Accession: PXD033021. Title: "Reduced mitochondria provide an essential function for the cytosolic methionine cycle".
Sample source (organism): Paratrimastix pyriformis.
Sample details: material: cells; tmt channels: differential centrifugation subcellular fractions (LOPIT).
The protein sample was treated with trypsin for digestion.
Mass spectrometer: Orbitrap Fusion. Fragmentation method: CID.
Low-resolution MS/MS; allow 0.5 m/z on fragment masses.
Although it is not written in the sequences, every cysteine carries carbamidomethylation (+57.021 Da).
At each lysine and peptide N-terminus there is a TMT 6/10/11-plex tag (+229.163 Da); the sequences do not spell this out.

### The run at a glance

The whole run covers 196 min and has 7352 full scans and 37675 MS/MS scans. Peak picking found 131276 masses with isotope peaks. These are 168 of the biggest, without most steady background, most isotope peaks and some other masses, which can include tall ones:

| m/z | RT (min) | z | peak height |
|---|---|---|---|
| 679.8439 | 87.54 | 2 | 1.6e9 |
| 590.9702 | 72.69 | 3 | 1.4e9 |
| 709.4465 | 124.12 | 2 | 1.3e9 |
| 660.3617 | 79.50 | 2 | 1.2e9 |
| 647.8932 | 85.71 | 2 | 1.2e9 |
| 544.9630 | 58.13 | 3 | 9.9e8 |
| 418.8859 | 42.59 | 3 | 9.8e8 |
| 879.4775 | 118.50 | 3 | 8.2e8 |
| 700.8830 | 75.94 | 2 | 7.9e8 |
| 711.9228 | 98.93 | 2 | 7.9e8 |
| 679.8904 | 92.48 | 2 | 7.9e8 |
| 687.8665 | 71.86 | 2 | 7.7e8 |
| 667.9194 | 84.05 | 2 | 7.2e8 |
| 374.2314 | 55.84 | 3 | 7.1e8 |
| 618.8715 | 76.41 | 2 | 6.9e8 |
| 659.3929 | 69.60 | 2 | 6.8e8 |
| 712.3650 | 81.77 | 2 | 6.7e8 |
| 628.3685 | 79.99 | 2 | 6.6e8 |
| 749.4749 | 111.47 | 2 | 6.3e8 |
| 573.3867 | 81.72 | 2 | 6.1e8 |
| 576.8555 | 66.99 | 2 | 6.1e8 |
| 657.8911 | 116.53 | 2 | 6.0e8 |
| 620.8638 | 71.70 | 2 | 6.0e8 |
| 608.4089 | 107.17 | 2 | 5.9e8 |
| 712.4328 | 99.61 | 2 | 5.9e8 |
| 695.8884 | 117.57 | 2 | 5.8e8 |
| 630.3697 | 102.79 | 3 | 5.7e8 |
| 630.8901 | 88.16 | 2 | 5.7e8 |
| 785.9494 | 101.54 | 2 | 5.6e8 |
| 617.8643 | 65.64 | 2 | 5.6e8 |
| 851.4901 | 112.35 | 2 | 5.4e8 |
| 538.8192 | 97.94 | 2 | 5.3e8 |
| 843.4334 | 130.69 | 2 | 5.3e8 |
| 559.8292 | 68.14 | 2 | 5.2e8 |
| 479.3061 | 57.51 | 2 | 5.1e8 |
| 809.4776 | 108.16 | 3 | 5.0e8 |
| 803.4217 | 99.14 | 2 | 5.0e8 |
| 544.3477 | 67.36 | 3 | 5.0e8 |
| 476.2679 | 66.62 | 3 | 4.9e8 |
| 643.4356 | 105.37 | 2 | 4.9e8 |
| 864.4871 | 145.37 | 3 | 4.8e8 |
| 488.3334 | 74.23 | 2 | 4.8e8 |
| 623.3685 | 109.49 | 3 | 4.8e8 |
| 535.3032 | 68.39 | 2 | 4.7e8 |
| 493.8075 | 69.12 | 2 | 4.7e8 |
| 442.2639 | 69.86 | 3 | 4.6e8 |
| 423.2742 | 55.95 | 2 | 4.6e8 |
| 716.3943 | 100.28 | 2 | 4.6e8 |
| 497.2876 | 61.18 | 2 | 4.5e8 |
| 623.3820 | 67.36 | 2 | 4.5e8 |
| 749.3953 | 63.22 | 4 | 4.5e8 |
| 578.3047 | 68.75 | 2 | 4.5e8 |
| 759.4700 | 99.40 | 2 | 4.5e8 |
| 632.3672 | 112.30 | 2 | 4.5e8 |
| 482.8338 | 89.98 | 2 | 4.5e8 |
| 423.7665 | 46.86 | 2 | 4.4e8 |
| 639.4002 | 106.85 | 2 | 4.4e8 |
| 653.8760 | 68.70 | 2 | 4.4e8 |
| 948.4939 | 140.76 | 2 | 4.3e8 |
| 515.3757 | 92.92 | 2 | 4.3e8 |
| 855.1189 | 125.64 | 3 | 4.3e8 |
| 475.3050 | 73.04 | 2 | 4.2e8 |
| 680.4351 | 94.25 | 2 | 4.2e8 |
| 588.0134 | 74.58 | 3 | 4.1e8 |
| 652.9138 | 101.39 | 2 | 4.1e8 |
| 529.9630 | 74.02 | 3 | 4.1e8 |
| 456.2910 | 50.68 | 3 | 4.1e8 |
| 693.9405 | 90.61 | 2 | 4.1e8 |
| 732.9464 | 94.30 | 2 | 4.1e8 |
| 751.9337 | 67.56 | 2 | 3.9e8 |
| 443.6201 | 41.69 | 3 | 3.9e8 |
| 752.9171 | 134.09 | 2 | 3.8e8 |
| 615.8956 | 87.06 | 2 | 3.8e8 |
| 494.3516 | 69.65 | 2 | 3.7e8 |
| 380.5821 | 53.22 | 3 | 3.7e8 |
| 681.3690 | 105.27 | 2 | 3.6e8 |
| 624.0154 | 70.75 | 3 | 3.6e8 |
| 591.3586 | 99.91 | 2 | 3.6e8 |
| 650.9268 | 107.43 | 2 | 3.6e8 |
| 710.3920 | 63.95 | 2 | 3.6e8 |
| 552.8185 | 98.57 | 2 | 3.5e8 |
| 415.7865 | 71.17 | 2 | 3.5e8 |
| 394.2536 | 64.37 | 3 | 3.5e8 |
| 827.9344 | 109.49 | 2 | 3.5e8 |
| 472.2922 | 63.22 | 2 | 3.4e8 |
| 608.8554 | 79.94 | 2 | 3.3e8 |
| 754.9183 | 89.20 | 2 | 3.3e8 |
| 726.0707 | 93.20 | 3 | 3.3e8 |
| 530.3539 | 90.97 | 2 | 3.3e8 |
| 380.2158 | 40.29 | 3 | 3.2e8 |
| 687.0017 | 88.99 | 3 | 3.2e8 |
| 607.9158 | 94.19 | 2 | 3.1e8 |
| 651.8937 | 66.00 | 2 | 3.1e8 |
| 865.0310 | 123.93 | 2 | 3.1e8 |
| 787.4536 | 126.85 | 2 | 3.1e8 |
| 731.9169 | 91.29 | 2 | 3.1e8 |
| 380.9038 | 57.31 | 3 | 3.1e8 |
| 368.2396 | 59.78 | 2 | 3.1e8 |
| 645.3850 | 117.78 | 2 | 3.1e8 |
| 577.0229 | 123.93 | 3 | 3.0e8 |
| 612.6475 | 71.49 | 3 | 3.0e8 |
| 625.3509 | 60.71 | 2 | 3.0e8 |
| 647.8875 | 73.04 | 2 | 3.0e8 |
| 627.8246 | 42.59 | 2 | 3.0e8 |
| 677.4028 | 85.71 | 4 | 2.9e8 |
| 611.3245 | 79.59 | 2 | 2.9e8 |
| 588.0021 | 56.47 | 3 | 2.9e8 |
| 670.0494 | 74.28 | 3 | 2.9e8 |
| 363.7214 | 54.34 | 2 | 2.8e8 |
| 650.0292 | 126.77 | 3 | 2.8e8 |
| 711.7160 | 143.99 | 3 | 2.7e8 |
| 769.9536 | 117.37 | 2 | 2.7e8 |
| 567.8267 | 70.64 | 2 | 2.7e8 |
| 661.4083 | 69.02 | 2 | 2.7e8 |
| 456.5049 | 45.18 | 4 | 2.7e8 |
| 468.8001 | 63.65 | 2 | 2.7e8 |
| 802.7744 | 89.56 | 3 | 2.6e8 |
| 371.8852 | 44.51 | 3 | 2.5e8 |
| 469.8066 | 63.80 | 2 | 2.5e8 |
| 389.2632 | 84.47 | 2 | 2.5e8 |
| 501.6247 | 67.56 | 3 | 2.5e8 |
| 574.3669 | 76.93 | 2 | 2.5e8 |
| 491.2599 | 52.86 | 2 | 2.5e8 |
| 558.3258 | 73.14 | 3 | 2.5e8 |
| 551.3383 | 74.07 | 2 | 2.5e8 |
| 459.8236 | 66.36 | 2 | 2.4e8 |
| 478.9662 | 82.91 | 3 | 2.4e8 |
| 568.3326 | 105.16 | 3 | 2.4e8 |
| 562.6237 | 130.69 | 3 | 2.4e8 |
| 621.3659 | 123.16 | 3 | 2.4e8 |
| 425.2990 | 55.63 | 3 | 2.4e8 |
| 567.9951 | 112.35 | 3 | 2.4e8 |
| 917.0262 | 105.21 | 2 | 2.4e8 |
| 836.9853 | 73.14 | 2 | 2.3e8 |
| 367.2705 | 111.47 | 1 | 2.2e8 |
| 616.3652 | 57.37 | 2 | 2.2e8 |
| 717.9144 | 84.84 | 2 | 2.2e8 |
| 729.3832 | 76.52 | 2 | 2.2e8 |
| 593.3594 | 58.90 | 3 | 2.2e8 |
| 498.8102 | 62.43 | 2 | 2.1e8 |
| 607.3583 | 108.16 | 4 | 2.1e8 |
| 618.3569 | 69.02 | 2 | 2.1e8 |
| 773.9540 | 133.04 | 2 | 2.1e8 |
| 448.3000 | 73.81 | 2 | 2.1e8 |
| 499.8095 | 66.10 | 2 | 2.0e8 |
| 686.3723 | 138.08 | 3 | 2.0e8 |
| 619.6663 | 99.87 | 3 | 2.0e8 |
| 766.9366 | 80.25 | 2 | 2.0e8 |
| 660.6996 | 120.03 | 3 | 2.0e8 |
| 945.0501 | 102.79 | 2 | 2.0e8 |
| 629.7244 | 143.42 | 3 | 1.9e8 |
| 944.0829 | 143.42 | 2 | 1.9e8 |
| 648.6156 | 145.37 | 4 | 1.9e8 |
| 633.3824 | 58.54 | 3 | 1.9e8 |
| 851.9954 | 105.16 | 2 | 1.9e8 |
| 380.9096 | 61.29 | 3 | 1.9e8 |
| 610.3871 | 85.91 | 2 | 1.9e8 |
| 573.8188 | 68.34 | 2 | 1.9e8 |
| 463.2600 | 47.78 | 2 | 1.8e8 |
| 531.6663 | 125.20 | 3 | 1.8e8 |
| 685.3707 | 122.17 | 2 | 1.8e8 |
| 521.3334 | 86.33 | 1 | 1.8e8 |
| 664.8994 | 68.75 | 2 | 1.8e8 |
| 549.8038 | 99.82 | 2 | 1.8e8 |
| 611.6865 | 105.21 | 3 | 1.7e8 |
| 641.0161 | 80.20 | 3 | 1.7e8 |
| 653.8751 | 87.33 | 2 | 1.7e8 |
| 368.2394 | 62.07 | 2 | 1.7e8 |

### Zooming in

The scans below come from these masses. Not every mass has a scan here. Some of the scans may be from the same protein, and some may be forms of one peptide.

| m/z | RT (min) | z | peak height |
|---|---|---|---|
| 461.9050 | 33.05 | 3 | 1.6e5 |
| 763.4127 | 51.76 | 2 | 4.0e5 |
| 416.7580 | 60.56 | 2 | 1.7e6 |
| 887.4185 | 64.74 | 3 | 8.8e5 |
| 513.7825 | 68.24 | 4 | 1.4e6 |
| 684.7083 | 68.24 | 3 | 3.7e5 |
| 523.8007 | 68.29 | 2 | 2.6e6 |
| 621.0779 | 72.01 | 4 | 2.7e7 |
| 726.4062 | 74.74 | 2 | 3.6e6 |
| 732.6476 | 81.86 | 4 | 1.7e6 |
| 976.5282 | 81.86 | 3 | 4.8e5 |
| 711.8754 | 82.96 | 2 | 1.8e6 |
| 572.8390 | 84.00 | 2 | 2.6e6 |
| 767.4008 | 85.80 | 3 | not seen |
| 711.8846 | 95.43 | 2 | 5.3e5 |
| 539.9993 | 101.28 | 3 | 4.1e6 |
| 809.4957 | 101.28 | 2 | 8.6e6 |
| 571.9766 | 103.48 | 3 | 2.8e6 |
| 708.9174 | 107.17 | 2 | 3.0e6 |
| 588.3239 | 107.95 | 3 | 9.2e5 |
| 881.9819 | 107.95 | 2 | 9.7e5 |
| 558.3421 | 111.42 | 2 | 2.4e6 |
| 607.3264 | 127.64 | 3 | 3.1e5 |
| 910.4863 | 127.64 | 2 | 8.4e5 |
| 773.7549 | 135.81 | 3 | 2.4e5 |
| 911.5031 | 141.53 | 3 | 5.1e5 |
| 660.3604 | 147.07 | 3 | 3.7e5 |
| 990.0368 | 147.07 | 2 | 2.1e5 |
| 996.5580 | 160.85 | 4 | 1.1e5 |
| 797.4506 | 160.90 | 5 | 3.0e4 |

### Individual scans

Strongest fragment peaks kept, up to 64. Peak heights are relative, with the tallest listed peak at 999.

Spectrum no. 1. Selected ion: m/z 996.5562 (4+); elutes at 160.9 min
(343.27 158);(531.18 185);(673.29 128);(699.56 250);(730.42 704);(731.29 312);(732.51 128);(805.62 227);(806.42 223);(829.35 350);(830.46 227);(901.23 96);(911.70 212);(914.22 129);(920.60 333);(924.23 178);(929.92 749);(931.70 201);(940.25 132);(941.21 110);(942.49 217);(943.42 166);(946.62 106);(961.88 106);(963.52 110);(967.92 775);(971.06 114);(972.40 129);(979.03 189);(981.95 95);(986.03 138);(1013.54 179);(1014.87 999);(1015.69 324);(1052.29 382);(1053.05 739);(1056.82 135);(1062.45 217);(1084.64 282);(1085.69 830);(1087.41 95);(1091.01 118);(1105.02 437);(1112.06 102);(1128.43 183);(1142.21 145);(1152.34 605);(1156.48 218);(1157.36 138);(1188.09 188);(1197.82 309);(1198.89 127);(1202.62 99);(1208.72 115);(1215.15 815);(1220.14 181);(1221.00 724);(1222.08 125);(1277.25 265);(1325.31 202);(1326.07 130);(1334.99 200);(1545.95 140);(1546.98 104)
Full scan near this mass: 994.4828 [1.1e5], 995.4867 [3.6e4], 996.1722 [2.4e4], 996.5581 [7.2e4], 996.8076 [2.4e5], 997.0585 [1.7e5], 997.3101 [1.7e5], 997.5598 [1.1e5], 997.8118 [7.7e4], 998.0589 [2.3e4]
Best candidate: LPVVEGESKPDLVGLMGMQPLHLAALVGAAPCVR 99%
Source protein: Uncharacterized protein (PAPYR_3244, A0ABQ8UN42)
Annotated peaks: 531.18 [y4], 673.29 [y6], 730.42 [y7], 829.35 [y8], 942.49 [y9], 1013.54 [y10], 1084.64 [y11], 1197.82 [y12], 1334.99 [y13], 1053.05 [y20++], 1188.09 [y23++], 343.27 [b1], 699.56 [b9++], 805.62 [b11++], 911.70 [b13++], 940.25 [b14++], 1062.45 [b16++], 1091.01 [b17++], 1156.48 [b18++], 1220.14 [b19++], 1325.31 [b21++], 929.92 [b22+++], 1014.87 [b25+++], 1052.29 [b26+++], 1085.69 [b27+++], 731.29 [y7 iso1], 830.46 [y8 iso1], 943.42 [y9 iso1], 1198.89 [y12 iso1]

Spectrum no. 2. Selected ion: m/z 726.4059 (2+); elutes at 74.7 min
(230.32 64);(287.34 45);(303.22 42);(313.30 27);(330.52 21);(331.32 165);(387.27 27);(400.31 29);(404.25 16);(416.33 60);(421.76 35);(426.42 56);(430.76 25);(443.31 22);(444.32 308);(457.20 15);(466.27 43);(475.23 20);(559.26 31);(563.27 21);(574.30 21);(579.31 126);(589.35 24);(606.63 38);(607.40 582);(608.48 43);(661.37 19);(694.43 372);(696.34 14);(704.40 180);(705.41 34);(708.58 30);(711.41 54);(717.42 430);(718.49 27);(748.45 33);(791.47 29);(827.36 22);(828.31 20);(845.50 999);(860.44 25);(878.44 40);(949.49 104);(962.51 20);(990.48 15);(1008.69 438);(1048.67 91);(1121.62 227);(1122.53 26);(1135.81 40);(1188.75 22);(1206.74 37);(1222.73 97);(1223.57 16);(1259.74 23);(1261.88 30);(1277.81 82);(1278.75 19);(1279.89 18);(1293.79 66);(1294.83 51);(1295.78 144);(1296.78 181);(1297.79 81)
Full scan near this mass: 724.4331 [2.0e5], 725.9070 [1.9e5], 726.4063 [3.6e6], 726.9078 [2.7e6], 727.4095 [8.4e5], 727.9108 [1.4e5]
Best candidate: TLYPSSAVSAAR 99%
Source protein: Ankyrin repeat protein (PAPYR_1403, A0ABQ8UXB8)
Annotated peaks: 404.25 [y4], 574.30 [y6], 748.45 [y8], 845.50 [y9], 1008.69 [y10], 1121.62 [y11], 331.32 [b1], 444.32 [b2], 607.40 [b3], 704.40 [b4], 791.47 [b5], 878.44 [b6], 949.49 [b7], 1048.67 [b8], 1135.81 [b9], 1206.74 [b10], 1277.81 [b11], 387.27 [y4-NH3], 827.36 [y9-H2O], 426.42 [b2-H2O], 589.35 [b3-H2O], 860.44 [b6-H2O], 1188.75 [b10-H2O], 1259.74 [b11-H2O], 303.22 [a1], 416.33 [a2], 579.31 [a3], 717.42 [parent-H2O++], 608.48 [b3 iso1], 705.41 [b4 iso1], 1122.53 [y11 iso1], 1278.75 [b11 iso1]

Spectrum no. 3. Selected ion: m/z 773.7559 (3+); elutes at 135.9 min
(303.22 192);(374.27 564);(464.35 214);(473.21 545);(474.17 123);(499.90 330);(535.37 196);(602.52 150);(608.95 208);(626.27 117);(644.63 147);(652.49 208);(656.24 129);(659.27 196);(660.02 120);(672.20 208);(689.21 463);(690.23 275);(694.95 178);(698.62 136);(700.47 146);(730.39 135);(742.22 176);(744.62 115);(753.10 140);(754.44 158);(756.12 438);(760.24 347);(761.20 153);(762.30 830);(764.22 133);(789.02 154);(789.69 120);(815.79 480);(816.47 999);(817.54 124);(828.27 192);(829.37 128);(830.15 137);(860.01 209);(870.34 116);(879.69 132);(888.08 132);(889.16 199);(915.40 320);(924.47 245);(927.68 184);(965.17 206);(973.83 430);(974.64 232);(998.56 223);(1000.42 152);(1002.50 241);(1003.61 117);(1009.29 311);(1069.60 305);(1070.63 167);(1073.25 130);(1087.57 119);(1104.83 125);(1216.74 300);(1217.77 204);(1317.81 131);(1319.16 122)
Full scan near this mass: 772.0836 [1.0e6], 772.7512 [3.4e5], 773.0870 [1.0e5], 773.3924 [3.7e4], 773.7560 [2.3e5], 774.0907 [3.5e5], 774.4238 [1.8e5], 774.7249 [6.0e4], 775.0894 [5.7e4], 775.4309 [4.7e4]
Best candidate: TLLVGDVAAFTNQASEVAQR 99%
Source protein: ODAD1 central coiled coil region domain-containing protein (PAPYR_2210, A0ABQ8UTX8)
Annotated peaks: 374.27 [y3], 473.21 [y4], 602.52 [y5], 689.21 [y6], 760.24 [y7], 1002.50 [y9], 626.27 [y11++], 656.24 [b4], 828.27 [b6], 927.68 [b7], 998.56 [b8], 499.90 [b8++], 1069.60 [b9], 1216.74 [b10], 608.95 [b10++], 1317.81 [b11], 659.27 [b11++], 815.79 [b14++], 924.47 [b16++], 973.83 [b17++], 1009.29 [b18++], 1073.25 [b19++], 672.20 [y6-NH3], 870.34 [y8-H2O], 303.22 [y2 or a1], 474.17 [y4 iso1], 761.20 [y7 iso1], 829.37 [b6 iso1], 1003.61 [y9 iso1], 1070.63 [b9 iso1], 1217.77 [b10 iso1]

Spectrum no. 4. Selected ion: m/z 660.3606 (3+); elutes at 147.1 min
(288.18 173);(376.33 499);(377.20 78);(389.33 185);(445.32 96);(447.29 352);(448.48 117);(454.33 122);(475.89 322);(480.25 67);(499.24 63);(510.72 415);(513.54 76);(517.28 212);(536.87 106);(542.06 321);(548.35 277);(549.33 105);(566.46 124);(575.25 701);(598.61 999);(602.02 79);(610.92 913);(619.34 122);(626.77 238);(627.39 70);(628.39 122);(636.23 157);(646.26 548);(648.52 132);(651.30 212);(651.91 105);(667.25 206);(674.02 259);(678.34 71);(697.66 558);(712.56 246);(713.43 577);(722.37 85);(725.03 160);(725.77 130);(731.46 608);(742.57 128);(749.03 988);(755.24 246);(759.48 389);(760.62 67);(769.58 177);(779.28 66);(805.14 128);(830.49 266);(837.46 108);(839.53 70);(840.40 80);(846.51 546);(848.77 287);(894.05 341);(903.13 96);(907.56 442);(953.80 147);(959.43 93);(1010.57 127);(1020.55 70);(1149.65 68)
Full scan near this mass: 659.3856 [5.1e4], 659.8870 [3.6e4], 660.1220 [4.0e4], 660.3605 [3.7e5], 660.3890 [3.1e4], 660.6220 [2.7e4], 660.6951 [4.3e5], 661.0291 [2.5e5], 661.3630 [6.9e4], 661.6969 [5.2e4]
Best candidate: VSFDTQLEAIEQTLR 99%
Source protein: ODAD1 central coiled coil region domain-containing protein (PAPYR_2210, A0ABQ8UTX8)
Annotated peaks: 288.18 [y2], 389.33 [y3], 517.28 [y4], 646.26 [y5], 759.48 [y6], 830.49 [y7], 959.43 [y8], 480.25 [y8++], 536.87 [y9++], 651.30 [y11++], 678.34 [b4], 779.28 [b5], 907.56 [b6], 1020.55 [b7], 510.72 [b7++], 1149.65 [b8], 575.25 [b8++], 610.92 [b9++], 667.25 [b10++], 846.51 [b13++], 903.13 [b14++], 499.24 [y4-H2O], 628.39 [y5-H2O], 566.46 [b8-H2O++], 602.02 [b9-H2O++], 837.46 [b13-H2O++], 894.05 [b14-H2O++], 760.62 [y6 iso1]

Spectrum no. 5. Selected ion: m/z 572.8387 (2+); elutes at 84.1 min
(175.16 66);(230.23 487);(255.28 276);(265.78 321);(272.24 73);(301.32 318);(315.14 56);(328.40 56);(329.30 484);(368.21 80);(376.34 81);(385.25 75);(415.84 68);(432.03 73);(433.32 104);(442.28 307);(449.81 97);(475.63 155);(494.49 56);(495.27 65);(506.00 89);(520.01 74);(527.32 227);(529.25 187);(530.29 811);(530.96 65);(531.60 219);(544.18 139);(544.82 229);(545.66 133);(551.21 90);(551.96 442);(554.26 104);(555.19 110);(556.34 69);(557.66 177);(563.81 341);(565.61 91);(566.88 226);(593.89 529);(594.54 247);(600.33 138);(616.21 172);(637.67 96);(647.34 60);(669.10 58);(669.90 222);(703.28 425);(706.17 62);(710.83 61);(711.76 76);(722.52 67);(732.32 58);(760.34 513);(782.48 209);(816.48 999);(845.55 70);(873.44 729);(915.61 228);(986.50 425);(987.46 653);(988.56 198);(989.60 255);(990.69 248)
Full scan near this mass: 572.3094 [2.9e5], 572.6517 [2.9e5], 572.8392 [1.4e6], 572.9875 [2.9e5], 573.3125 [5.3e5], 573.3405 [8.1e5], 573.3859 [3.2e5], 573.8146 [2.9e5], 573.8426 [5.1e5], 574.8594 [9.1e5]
Best candidate: VLSACLPR 80%; VLSACIPR 20%
I/L variants: identical fragment masses.
Source protein: Alpha/beta hydrolase (PAPYR_7839, A0ABQ8UHB1)
Annotated peaks (best match): 175.16 [y1], 272.24 [y2], 385.25 [y3], 616.21 [y5], 703.28 [y6], 816.48 [y7], 329.30 [b1], 442.28 [b2], 529.25 [b3], 600.33 [b4], 760.34 [b5], 873.44 [b6], 368.21 [y3-NH3], 301.32 [a1], 732.32 [a5], 845.55 [a6], 563.81 [parent-H2O++]

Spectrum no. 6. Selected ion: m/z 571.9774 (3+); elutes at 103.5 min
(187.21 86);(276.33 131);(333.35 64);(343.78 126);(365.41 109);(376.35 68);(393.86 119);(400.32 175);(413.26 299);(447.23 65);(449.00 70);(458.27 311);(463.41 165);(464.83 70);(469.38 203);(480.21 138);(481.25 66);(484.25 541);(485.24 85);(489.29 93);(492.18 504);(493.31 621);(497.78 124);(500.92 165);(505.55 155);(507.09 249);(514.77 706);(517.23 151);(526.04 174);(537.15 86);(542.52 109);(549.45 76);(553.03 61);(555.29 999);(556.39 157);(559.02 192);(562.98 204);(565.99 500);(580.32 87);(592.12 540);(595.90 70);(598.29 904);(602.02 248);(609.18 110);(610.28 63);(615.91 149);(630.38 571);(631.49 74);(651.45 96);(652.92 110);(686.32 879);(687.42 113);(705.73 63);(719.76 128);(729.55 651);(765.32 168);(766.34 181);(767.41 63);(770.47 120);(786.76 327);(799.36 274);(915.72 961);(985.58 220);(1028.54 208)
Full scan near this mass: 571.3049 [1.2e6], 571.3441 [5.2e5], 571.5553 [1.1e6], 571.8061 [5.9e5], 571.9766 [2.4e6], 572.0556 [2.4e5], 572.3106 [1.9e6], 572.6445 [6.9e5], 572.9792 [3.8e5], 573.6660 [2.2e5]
Best candidate: ASELVGELMAAHTR 99%
Source protein: Ankyrin repeat protein (PAPYR_1403, A0ABQ8UXB8)
Annotated peaks: 276.33 [y2], 413.26 [y3], 484.25 [y4], 555.29 [y5], 686.32 [y6], 343.78 [y6++], 799.36 [y7], 400.32 [y7++], 464.83 [y8++], 985.58 [y9], 493.31 [y9++], 517.23 [b3], 630.38 [b4], 729.55 [b5], 915.72 [b7], 458.27 [b7++], 1028.54 [b8], 514.77 [b8++], 580.32 [b9++], 615.91 [b10++], 651.45 [b11++], 719.76 [b12++], 770.47 [b13++], 489.29 [a3], 565.99 [parent-H2O+++], 485.24 [y4 iso1], 556.39 [y5 iso1], 631.49 [b4 iso1], 687.42 [y6 iso1]

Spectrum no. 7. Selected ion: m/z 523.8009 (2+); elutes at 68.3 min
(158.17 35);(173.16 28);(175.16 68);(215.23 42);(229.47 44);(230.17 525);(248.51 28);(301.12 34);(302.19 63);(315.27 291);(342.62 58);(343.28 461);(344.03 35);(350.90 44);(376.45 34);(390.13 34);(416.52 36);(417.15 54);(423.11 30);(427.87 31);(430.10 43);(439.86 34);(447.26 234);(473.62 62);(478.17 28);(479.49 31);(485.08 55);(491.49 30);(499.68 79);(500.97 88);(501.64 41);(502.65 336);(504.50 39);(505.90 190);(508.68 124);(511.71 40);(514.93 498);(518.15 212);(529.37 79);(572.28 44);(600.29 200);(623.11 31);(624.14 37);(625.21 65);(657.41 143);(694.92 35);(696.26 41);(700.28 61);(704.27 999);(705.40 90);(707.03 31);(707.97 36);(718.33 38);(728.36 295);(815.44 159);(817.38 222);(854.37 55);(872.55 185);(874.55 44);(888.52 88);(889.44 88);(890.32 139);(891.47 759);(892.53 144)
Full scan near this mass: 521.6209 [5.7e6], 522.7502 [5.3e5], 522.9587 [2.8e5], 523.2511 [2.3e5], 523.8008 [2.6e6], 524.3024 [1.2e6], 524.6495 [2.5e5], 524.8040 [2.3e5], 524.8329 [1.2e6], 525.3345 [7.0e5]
Best candidate: IWAGASGR 99%
Source protein: Uncharacterized protein (PAPYR_3244, A0ABQ8UN42)
Annotated peaks: 175.16 [y1], 390.13 [y4], 447.26 [y5], 518.15 [y6], 704.27 [y7], 343.28 [b1], 529.37 [b2], 600.29 [b3], 657.41 [b4], 728.36 [b5], 815.44 [b6], 872.55 [b7], 158.17 [y1-NH3], 301.12 [y3-H2O], 302.19 [y3-NH3], 430.10 [y5-NH3], 315.27 [a1], 572.28 [a3], 514.93 [parent-H2O++], 705.40 [y7 iso1]

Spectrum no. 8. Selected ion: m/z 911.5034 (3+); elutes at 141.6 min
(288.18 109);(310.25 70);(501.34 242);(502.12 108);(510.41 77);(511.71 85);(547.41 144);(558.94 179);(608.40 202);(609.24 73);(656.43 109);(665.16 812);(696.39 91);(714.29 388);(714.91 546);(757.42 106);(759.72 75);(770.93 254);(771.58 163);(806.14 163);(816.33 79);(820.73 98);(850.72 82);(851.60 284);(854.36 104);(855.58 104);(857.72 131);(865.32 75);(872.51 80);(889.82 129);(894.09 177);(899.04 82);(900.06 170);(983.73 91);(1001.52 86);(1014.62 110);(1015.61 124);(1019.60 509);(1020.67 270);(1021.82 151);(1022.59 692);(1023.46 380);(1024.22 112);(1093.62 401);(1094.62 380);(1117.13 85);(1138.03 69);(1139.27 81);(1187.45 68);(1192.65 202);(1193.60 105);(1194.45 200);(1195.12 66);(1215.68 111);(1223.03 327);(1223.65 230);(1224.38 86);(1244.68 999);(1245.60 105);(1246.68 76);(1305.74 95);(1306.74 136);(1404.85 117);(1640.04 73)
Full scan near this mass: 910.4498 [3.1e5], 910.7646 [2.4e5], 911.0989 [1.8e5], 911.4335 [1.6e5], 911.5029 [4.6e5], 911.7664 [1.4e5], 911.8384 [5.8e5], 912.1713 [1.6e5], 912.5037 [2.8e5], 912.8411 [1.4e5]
Best candidate: NIAQDTFPVLVLVAPNDHVVDAR 99%
Source protein: Alpha/beta hydrolase (PAPYR_7839, A0ABQ8UHB1)
Annotated peaks: 696.39 [y6], 1022.59 [y9], 511.71 [y9++], 1093.62 [y10], 547.41 [y10++], 1192.65 [y11], 1305.74 [y12], 1404.85 [y13], 857.72 [y16++], 1195.12 [y22++], 656.43 [b4], 872.51 [b6], 1019.60 [b7], 558.94 [b8++], 1215.68 [b9], 608.40 [b9++], 665.16 [b10++], 714.91 [b11++], 770.93 [b12++], 1640.04 [b13], 820.73 [b13++], 510.41 [b3-H2O], 1001.52 [b7-H2O], 1020.67 [b7 iso1], 1023.46 [y9 iso1], 1193.60 [y11 iso1]

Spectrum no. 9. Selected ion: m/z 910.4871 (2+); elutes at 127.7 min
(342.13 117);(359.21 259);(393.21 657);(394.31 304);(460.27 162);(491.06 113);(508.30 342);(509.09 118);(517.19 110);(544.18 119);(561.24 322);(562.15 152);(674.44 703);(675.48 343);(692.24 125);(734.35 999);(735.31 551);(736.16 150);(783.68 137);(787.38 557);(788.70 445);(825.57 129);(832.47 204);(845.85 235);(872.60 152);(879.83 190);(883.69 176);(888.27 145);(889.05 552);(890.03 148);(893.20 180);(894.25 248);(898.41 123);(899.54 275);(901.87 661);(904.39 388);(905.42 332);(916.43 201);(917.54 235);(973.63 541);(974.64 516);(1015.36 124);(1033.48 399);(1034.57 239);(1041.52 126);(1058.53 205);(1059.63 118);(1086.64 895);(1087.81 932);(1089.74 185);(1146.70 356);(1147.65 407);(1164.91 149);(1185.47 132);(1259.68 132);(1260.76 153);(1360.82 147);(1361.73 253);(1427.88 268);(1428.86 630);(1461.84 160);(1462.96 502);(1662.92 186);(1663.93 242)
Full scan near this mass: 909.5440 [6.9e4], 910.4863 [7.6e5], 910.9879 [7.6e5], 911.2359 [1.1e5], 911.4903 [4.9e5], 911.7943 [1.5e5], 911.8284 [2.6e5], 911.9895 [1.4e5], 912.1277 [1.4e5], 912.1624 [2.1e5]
Best candidate: ETTLLEGIPEDAFR 99%
Source protein: Tyrosine-protein kinase ephrin type A/B receptor-like domain-containing protein (PAPYR_8489, A0ABQ8UAH8)
Annotated peaks: 393.21 [y3], 508.30 [y4], 734.35 [y6], 904.39 [y8], 1033.48 [y9], 517.19 [y9++], 1146.70 [y10], 1259.68 [y11], 1360.82 [y12], 1461.84 [y13], 359.21 [b1], 460.27 [b2], 561.24 [b3], 674.44 [b4], 787.38 [b5], 916.43 [b6], 973.63 [b7], 1086.64 [b8], 1427.88 [b11], 898.41 [b6-H2O], 901.87 [parent-H2O++], 562.15 [b3 iso1], 675.48 [b4 iso1], 735.31 [y6 iso1], 1034.57 [y9 iso1]

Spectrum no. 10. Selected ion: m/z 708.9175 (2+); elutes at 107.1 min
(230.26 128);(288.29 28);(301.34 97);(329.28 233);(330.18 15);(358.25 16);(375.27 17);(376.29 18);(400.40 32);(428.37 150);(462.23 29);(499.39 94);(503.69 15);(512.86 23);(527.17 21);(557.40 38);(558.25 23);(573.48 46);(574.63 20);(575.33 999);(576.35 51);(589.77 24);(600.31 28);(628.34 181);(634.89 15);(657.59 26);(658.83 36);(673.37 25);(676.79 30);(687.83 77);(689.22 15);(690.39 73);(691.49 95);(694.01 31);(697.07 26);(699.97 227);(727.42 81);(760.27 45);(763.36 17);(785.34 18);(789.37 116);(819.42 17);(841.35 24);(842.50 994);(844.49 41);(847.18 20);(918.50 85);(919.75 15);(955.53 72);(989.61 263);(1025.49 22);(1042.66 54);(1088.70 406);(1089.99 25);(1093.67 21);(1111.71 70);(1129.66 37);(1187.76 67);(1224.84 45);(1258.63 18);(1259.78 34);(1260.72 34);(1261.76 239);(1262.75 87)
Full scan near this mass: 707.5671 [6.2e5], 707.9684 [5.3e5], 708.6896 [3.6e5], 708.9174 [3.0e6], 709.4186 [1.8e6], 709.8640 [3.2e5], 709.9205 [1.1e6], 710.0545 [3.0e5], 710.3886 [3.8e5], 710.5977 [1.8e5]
Best candidate: VVAEVDLSSIR 99%
Source protein: Uncharacterized protein (PAPYR_3244, A0ABQ8UN42)
Annotated peaks: 375.27 [y3], 462.23 [y4], 575.33 [y5], 690.39 [y6], 789.37 [y7], 918.50 [y8], 989.61 [y9], 1088.70 [y10], 329.28 [b1], 428.37 [b2], 499.39 [b3], 628.34 [b4], 727.42 [b5], 842.50 [b6], 955.53 [b7], 1042.66 [b8], 1129.66 [b9], 358.25 [y3-NH3], 557.40 [y5-H2O], 673.37 [y6-NH3], 1111.71 [b9-H2O], 1224.84 [b10-H2O], 301.34 [a1], 400.40 [a2], 600.31 [a4], 699.97 [parent-H2O++], 576.35 [y5 iso1]

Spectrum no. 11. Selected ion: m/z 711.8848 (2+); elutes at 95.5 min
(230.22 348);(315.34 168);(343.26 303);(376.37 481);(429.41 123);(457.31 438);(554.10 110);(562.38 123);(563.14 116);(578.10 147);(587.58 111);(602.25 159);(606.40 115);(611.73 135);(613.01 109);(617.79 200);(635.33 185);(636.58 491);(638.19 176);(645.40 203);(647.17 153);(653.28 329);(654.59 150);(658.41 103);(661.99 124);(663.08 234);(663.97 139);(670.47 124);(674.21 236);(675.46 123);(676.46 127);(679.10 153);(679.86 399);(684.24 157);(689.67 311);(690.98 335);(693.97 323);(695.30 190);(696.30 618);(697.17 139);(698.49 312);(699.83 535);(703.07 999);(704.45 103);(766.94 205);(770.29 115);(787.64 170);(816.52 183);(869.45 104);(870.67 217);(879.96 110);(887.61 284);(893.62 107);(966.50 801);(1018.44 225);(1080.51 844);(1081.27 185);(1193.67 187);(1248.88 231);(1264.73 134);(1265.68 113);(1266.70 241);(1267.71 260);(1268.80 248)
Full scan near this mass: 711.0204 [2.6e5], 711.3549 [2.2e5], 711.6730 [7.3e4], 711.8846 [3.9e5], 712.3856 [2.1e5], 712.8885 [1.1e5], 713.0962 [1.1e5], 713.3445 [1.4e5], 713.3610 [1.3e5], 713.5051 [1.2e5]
Best candidate: INPVYAMTER 99%
Source protein: Geranylgeranyl transferase type-2 subunit beta (PAPYR_1321, A0ABQ8UUM8)
Annotated peaks: 770.29 [y6], 869.45 [y7], 966.50 [y8], 1080.51 [y9], 343.26 [b1], 457.31 [b2], 653.28 [b4], 816.52 [b5], 887.61 [b6], 1018.44 [b7], 635.33 [b4-H2O], 315.34 [a1], 429.41 [a2], 703.07 [parent-H2O++]

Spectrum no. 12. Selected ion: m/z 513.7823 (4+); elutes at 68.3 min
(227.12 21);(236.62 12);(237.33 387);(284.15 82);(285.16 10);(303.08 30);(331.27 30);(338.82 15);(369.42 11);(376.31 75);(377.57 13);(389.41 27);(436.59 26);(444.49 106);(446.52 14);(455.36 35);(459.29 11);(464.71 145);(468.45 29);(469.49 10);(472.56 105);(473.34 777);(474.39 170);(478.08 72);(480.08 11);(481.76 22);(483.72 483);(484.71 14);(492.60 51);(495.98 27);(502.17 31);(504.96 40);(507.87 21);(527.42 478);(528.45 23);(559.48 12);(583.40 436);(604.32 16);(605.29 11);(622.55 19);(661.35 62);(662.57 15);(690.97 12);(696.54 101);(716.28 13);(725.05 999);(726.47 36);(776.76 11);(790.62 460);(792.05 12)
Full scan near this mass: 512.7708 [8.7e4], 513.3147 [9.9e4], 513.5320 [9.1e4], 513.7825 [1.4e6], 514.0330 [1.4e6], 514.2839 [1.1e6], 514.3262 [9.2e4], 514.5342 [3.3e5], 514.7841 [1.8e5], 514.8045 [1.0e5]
Best candidate: THHALTFQPEGMPK 99%
Source protein: Ankyrin repeat protein (PAPYR_1403, A0ABQ8UXB8)
Annotated peaks: 376.31 [y1], 473.34 [y2], 237.33 [y2++], 661.35 [y4], 444.49 [y6++], 331.27 [b1], 468.45 [b2], 583.40 [b8++], 696.54 [b10++], 464.71 [b10+++], 483.72 [b11+++], 527.42 [b12+++], 455.36 [y2-H2O], 790.62 [b12++ or y5], 469.49 [b2 iso1], 474.39 [y2 iso1]

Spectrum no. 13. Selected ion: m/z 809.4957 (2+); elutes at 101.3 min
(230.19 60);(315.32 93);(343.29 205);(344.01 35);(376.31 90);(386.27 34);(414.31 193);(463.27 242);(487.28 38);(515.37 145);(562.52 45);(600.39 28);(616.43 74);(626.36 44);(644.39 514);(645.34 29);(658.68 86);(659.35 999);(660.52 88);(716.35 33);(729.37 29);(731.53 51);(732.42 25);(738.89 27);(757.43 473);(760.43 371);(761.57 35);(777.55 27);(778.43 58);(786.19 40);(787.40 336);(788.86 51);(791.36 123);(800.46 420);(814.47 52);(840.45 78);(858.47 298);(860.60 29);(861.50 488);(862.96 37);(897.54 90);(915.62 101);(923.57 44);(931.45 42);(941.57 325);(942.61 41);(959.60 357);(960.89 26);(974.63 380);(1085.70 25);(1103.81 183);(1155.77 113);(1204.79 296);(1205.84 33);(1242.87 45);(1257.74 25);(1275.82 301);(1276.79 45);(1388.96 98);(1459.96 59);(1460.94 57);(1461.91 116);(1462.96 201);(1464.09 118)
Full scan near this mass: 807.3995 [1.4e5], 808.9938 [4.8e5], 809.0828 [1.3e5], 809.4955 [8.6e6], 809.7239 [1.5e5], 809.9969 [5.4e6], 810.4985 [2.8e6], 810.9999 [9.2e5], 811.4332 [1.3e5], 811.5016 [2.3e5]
Best candidate: LATELTTPVSK 99%
Source protein: Ankyrin repeat protein (PAPYR_1403, A0ABQ8UXB8)
Annotated peaks: 376.31 [y1], 463.27 [y2], 562.52 [y3], 659.35 [y4], 760.43 [y5], 861.50 [y6], 974.63 [y7], 1103.81 [y8], 1204.79 [y9], 1275.82 [y10], 343.29 [b1], 414.31 [b2], 515.37 [b3], 644.39 [b4], 757.43 [b5], 858.47 [b6], 959.60 [b7], 1155.77 [b9], 1242.87 [b10], 1085.70 [y8-H2O], 1257.74 [y10-H2O], 626.36 [b4-H2O], 840.45 [b6-H2O], 941.57 [b7-H2O], 315.32 [a1], 386.27 [a2], 487.28 [a3], 616.43 [a4], 800.46 [parent-H2O++], 645.34 [b4 iso1], 660.52 [y4 iso1], 761.57 [y5 iso1], 942.61 [b7-H2O iso1], 1205.84 [y9 iso1], 1276.79 [y10 iso1]

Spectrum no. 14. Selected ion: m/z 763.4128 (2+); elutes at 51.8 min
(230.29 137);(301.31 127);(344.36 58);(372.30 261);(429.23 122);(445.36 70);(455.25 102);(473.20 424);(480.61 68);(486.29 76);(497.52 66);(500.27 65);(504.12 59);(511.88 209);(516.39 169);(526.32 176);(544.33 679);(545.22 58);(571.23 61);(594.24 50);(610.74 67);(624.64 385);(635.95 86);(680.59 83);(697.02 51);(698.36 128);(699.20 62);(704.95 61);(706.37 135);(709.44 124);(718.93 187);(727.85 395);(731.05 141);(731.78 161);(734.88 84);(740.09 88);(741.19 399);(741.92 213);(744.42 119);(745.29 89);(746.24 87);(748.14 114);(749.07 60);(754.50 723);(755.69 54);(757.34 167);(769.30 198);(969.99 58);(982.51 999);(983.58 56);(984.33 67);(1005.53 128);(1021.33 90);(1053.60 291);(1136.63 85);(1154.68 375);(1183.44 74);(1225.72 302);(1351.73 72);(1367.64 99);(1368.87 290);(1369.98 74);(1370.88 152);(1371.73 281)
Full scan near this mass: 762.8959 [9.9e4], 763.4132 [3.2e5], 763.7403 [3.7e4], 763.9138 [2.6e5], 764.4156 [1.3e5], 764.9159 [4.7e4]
Best candidate: AATAPGAPRPETSA 99%
Source protein: ODAD1 central coiled coil region domain-containing protein (PAPYR_2210, A0ABQ8UTX8)
Annotated peaks: 504.12 [y5], 757.34 [y7], 982.51 [y10], 1053.60 [y11], 1154.68 [y12], 1225.72 [y13], 301.31 [b1], 372.30 [b2], 473.20 [b3], 544.33 [b4], 698.36 [b6], 769.30 [b7], 511.88 [b9++], 718.93 [b13++], 486.29 [y5-H2O], 1136.63 [y12-H2O], 455.25 [b3-H2O], 526.32 [b4-H2O], 680.59 [b6-H2O], 1005.53 [b9-NH3], 344.36 [a2], 445.36 [a3], 516.39 [a4], 754.50 [parent-H2O++], 545.22 [b4 iso1], 699.20 [b6 iso1], 983.58 [y10 iso1]

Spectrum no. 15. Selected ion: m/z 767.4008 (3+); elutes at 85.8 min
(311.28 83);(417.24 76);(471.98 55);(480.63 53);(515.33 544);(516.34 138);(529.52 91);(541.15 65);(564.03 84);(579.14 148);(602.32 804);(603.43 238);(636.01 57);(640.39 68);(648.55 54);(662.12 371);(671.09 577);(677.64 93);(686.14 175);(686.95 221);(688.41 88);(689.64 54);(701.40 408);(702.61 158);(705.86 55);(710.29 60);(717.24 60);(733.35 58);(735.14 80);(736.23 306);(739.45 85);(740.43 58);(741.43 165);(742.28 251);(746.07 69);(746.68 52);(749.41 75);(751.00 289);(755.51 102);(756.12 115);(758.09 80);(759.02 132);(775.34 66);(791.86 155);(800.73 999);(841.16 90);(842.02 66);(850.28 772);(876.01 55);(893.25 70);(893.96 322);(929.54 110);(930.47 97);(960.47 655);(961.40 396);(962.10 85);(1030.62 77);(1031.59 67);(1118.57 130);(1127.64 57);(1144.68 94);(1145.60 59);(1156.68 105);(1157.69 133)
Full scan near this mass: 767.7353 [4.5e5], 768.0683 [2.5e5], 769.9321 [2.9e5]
Best candidate: LCNASGQPVNTEVVSPATAR 99%
Source protein: Uncharacterized protein (PAPYR_9701, A0ABQ8U9D9)
Annotated peaks: 515.33 [y5], 602.32 [y6], 701.40 [y7], 929.54 [y9], 1030.62 [y10], 1144.68 [y11], 671.09 [y13++], 735.14 [y14++], 688.41 [b4], 775.34 [b5], 960.47 [b7], 529.52 [b8++], 1156.68 [b9], 636.01 [b10++], 751.00 [b12++], 800.73 [b13++], 850.28 [b14++], 564.03 [y11-H2O++], 841.16 [b14-H2O++], 516.34 [y5 iso1], 603.43 [y6 iso1], 961.40 [b7 iso1], 1145.60 [y11 iso1]

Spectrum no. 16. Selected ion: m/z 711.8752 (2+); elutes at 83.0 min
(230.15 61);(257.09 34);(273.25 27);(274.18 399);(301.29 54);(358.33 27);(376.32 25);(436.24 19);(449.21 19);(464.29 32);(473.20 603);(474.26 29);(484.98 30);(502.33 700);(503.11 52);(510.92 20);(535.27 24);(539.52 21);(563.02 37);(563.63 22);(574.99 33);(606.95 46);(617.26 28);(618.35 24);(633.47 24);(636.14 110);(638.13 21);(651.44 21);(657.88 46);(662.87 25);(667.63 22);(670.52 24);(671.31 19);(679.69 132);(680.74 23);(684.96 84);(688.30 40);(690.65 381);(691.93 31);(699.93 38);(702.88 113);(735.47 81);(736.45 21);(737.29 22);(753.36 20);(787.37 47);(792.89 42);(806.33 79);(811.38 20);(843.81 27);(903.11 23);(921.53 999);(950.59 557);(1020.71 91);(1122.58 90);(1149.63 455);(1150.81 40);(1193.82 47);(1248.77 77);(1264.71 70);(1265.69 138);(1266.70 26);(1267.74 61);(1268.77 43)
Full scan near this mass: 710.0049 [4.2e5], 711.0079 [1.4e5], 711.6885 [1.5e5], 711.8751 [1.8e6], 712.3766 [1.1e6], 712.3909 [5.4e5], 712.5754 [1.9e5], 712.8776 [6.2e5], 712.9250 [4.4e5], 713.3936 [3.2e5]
Best candidate: AGDYVADVEVR 99%
Source protein: Corepressor interacting with rbpj 1 (PAPYR_8597, A0ABQ8UCQ9)
Annotated peaks: 274.18 [y2], 502.33 [y4], 950.59 [y8], 1122.58 [y10], 301.29 [b1], 358.33 [b2], 473.20 [b3], 735.47 [b5], 806.33 [b6], 921.53 [b7], 1020.71 [b8], 1149.63 [b9], 1248.77 [b10], 273.25 [a1], 702.88 [parent-H2O++], 474.26 [b3 iso1], 736.45 [b5 iso1], 1150.81 [b9 iso1]

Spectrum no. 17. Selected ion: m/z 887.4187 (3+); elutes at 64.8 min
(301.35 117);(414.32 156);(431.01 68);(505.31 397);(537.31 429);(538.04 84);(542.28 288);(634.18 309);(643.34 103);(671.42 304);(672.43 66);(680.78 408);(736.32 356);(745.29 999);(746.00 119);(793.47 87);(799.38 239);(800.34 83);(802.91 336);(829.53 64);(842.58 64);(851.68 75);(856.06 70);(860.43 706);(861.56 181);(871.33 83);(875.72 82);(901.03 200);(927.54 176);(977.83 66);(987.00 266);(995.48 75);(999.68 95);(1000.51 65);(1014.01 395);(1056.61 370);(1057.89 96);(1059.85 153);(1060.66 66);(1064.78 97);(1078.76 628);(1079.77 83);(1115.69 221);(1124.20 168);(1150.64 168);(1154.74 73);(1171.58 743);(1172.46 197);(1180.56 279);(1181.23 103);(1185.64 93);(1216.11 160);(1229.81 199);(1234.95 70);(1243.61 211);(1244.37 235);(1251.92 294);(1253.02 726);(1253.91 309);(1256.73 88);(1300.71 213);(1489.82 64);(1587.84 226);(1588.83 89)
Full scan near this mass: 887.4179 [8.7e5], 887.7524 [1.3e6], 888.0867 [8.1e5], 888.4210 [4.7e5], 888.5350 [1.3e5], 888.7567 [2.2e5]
Best candidate: ALQEQQEDESAEGRPEESGWR 99%
Source protein: Uncharacterized protein (PAPYR_9701, A0ABQ8U9D9)
Annotated peaks: 505.31 [y4], 634.18 [y5], 860.43 [y7], 431.01 [y7++], 537.31 [y9++], 680.78 [y12++], 1489.82 [y13], 745.29 [y13++], 802.91 [y14++], 995.48 [y17++], 1059.85 [y18++], 1124.20 [y19++], 1180.56 [y20++], 301.35 [b1], 414.32 [b2], 542.28 [b3], 671.42 [b4], 799.38 [b5], 927.54 [b6], 1056.61 [b7], 1171.58 [b8], 1300.71 [b9], 1587.84 [b12], 901.03 [b14++], 1014.01 [b16++], 1078.76 [b17++], 1150.64 [b19++], 1243.61 [b20++], 736.32 [y13-H2O++], 672.43 [b4 iso1], 800.34 [b5 iso1], 861.56 [y7 iso1], 1172.46 [b8 iso1], 1588.83 [b12 iso1]

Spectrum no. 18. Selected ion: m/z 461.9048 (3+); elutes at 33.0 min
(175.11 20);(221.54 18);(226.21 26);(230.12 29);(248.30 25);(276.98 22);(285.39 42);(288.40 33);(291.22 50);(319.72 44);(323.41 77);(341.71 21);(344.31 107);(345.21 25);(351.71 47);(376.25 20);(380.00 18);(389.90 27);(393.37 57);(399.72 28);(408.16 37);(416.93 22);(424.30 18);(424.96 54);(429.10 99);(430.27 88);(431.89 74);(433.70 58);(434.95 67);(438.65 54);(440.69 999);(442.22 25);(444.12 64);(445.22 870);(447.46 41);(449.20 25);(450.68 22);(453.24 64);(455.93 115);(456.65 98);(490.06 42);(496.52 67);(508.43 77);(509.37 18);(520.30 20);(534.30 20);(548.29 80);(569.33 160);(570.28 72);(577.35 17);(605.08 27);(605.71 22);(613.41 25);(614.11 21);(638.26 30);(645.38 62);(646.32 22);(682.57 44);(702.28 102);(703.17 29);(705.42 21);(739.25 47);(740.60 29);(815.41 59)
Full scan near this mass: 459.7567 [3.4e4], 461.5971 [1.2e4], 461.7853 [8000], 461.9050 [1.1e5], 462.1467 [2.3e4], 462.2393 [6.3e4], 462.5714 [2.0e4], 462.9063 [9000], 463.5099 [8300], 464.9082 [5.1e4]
Best candidate: NPQLGHDM[+15.9949]AR 99%
Source protein: Uncharacterized protein (PAPYR_2242, A0ABQ8UPX3)
Annotated peaks: 175.11 [y1], 393.37 [y3], 508.43 [y4], 645.38 [y5], 702.28 [y6], 815.41 [y7], 344.31 [b1], 569.33 [b3], 682.57 [b4], 455.93 [parent-H2O+++], 509.37 [y4 iso1], 570.28 [b3 iso1], 646.32 [y5 iso1], 703.17 [y6 iso1]

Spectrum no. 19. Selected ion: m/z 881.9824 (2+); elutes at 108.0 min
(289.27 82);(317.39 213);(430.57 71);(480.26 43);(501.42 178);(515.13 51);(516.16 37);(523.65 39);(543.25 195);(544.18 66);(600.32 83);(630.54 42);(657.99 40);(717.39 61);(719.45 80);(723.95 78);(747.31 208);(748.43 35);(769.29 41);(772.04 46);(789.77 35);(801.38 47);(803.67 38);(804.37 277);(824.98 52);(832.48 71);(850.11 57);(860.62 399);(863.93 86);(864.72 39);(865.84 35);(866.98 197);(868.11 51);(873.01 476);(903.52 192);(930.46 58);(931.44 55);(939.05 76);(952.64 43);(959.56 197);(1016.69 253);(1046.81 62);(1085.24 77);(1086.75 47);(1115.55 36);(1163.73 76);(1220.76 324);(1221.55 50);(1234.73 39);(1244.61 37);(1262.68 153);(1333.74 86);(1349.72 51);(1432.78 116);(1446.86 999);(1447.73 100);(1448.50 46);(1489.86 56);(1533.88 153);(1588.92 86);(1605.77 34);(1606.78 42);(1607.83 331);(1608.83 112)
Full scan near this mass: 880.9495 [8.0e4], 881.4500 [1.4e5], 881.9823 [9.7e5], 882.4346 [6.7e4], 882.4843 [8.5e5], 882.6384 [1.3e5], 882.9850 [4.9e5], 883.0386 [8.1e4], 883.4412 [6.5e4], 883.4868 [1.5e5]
Best candidate: SPEGFLVSSEAVGVR 99%
Source protein: Uncharacterized protein (PAPYR_3244, A0ABQ8UN42)
Annotated peaks: 430.57 [y4], 501.42 [y5], 630.54 [y6], 717.39 [y7], 804.37 [y8], 903.52 [y9], 1016.69 [y10], 1163.73 [y11], 1220.76 [y12], 1349.72 [y13], 1446.86 [y14], 723.95 [y14++], 317.39 [b1], 543.25 [b3], 600.32 [b4], 747.31 [b5], 860.62 [b6], 959.56 [b7], 1046.81 [b8], 1262.68 [b10], 1333.74 [b11], 1432.78 [b12], 1489.86 [b13], 1588.92 [b14], 1115.55 [b9-H2O], 1244.61 [b10-H2O], 289.27 [a1], 719.45 [a5], 832.48 [a6], 1234.73 [a10], 873.01 [parent-H2O++], 544.18 [b3 iso1], 748.43 [b5 iso1], 1447.73 [y14 iso1]

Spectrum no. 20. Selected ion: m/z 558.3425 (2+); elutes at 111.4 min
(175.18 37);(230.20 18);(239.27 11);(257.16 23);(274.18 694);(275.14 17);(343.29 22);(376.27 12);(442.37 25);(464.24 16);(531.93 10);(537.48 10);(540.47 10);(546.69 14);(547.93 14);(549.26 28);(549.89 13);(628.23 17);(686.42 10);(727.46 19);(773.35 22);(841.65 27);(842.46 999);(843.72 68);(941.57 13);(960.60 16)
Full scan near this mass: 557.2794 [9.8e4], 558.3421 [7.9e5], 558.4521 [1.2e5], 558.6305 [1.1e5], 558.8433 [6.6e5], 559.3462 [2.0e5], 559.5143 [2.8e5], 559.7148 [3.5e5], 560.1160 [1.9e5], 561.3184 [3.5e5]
Best candidate: LVWVDVR 99%
Source protein: Uncharacterized protein (PAPYR_3244, A0ABQ8UN42)
Annotated peaks: 175.18 [y1], 274.18 [y2], 773.35 [y6], 343.29 [b1], 442.37 [b2], 727.46 [b4], 842.46 [b5], 941.57 [b6], 257.16 [y2-NH3], 549.26 [parent-H2O++]

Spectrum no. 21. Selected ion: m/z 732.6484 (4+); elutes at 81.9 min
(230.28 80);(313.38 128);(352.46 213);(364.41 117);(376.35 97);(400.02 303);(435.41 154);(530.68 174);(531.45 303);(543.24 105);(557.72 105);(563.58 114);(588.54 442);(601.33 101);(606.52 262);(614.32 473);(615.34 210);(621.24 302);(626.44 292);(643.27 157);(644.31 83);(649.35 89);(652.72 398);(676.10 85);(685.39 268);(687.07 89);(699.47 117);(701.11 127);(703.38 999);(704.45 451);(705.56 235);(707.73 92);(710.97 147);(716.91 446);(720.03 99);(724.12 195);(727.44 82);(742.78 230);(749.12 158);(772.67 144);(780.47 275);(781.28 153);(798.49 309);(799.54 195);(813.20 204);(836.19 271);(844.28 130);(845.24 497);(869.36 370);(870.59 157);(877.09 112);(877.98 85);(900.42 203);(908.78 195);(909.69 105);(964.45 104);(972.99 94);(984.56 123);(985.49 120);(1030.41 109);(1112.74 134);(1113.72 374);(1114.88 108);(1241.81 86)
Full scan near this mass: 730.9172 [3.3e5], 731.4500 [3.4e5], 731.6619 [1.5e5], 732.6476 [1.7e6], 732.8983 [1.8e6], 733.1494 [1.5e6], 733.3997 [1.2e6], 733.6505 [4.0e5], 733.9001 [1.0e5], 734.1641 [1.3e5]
Best candidate: EALALAADQQQQQQDKPDDK 99%
Source protein: Uncharacterized protein (PAPYR_2242, A0ABQ8UPX3)
Annotated peaks: 376.35 [y1], 703.38 [y4], 588.54 [y6++], 563.58 [y10+++], 908.78 [y11++], 972.99 [y12++], 710.97 [y14+++], 543.24 [b3], 614.32 [b4], 727.44 [b5], 798.49 [b6], 984.56 [b8], 621.24 [b10++], 749.12 [b12++], 813.20 [b13++], 877.09 [b14++], 676.10 [b11-H2O++], 699.47 [a5], 780.47 [b6-H2O or y9++], 615.34 [b4 iso1], 704.45 [y4 iso1], 799.54 [b6 iso1]

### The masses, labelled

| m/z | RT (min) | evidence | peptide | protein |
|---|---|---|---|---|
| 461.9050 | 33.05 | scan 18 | NPQLGHDM[+15.9949]AR | Uncharacterized protein (A0ABQ8UPX3) |
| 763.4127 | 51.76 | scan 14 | AATAPGAPRPETSA | ODAD1 central coiled coil region domain-containing protein (A0ABQ8UTX8) |
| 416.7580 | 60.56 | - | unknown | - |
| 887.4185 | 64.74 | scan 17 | ALQEQQEDESAEGRPEESGWR | Uncharacterized protein (A0ABQ8U9D9) |
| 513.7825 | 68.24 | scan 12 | THHALTFQPEGMPK | Ankyrin repeat protein (A0ABQ8UXB8) |
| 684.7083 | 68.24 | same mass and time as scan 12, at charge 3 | THHALTFQPEGMPK | Ankyrin repeat protein (A0ABQ8UXB8) |
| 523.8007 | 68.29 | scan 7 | IWAGASGR | Uncharacterized protein (A0ABQ8UN42) |
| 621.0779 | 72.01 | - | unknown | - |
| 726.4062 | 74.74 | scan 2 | TLYPSSAVSAAR | Ankyrin repeat protein (A0ABQ8UXB8) |
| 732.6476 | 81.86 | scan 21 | EALALAADQQQQQQDKPDDK | Uncharacterized protein (A0ABQ8UPX3) |
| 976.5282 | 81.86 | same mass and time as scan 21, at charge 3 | EALALAADQQQQQQDKPDDK | Uncharacterized protein (A0ABQ8UPX3) |
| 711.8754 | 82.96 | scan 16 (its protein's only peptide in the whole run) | AGDYVADVEVR | Corepressor interacting with rbpj 1 (A0ABQ8UCQ9) (rests on one peptide) |
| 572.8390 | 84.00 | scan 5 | VLSACLPR (I or L uncertain) | Alpha/beta hydrolase (A0ABQ8UHB1) |
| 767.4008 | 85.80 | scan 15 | LCNASGQPVNTEVVSPATAR | Uncharacterized protein (A0ABQ8U9D9) |
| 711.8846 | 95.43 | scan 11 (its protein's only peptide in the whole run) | INPVYAMTER | Geranylgeranyl transferase type-2 subunit beta (A0ABQ8UUM8) (rests on one peptide) |
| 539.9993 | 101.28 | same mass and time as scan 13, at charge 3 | LATELTTPVSK | Ankyrin repeat protein (A0ABQ8UXB8) |
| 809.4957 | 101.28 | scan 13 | LATELTTPVSK | Ankyrin repeat protein (A0ABQ8UXB8) |
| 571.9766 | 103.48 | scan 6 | ASELVGELMAAHTR | Ankyrin repeat protein (A0ABQ8UXB8) |
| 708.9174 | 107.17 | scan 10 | VVAEVDLSSIR | Uncharacterized protein (A0ABQ8UN42) |
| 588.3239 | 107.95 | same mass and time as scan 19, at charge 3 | SPEGFLVSSEAVGVR | Uncharacterized protein (A0ABQ8UN42) |
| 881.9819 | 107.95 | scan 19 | SPEGFLVSSEAVGVR | Uncharacterized protein (A0ABQ8UN42) |
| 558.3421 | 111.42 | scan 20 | LVWVDVR | Uncharacterized protein (A0ABQ8UN42) |
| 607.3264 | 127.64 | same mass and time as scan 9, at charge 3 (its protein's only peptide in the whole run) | ETTLLEGIPEDAFR | Tyrosine-protein kinase ephrin type A/B receptor-like domain-containing protein (A0ABQ8UAH8) (rests on one peptide) |
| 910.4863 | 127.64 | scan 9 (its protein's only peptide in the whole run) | ETTLLEGIPEDAFR | Tyrosine-protein kinase ephrin type A/B receptor-like domain-containing protein (A0ABQ8UAH8) (rests on one peptide) |
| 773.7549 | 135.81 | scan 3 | TLLVGDVAAFTNQASEVAQR | ODAD1 central coiled coil region domain-containing protein (A0ABQ8UTX8) |
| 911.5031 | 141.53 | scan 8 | NIAQDTFPVLVLVAPNDHVVDAR | Alpha/beta hydrolase (A0ABQ8UHB1) |
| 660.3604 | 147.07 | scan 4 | VSFDTQLEAIEQTLR | ODAD1 central coiled coil region domain-containing protein (A0ABQ8UTX8) |
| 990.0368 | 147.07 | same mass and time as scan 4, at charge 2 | VSFDTQLEAIEQTLR | ODAD1 central coiled coil region domain-containing protein (A0ABQ8UTX8) |
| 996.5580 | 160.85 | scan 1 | LPVVEGESKPDLVGLMGMQPLHLAALVGAAPCVR | Uncharacterized protein (A0ABQ8UN42) |
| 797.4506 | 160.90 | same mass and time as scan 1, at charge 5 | LPVVEGESKPDLVGLMGMQPLHLAALVGAAPCVR | Uncharacterized protein (A0ABQ8UN42) |

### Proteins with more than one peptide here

- Scans 1, 7, 10, 19 and 20: 5 peptides of Uncharacterized protein (PAPYR_3244, A0ABQ8UN42). These scans cover residues 274-307, 879-893, 1048-1058, 1069-1076 and 1109-1115 of its 1155 residues.
- Scans 2, 6, 12 and 13: 4 peptides of Ankyrin repeat protein (PAPYR_1403, A0ABQ8UXB8). These scans cover residues 28-38, 344-357 and 509-534 of its 852 residues.
- Scans 3, 4 and 14: 3 peptides of ODAD1 central coiled coil region domain-containing protein (PAPYR_2210, A0ABQ8UTX8). These scans cover residues 17-36, 74-87 and 209-223 of its 645 residues.
- Scans 5 and 8: 2 peptides of Alpha/beta hydrolase (PAPYR_7839, A0ABQ8UHB1). These scans cover residues 165-172 and 222-244 of its 292 residues.
- Scans 15 and 17: 2 peptides of Uncharacterized protein (PAPYR_9701, A0ABQ8U9D9). These scans cover residues 474-493 and 774-794 of its 908 residues.
- Scans 18 and 21: 2 peptides of Uncharacterized protein (PAPYR_2242, A0ABQ8UPX3). These scans cover residues 255-274 and 562-571 of its 829 residues.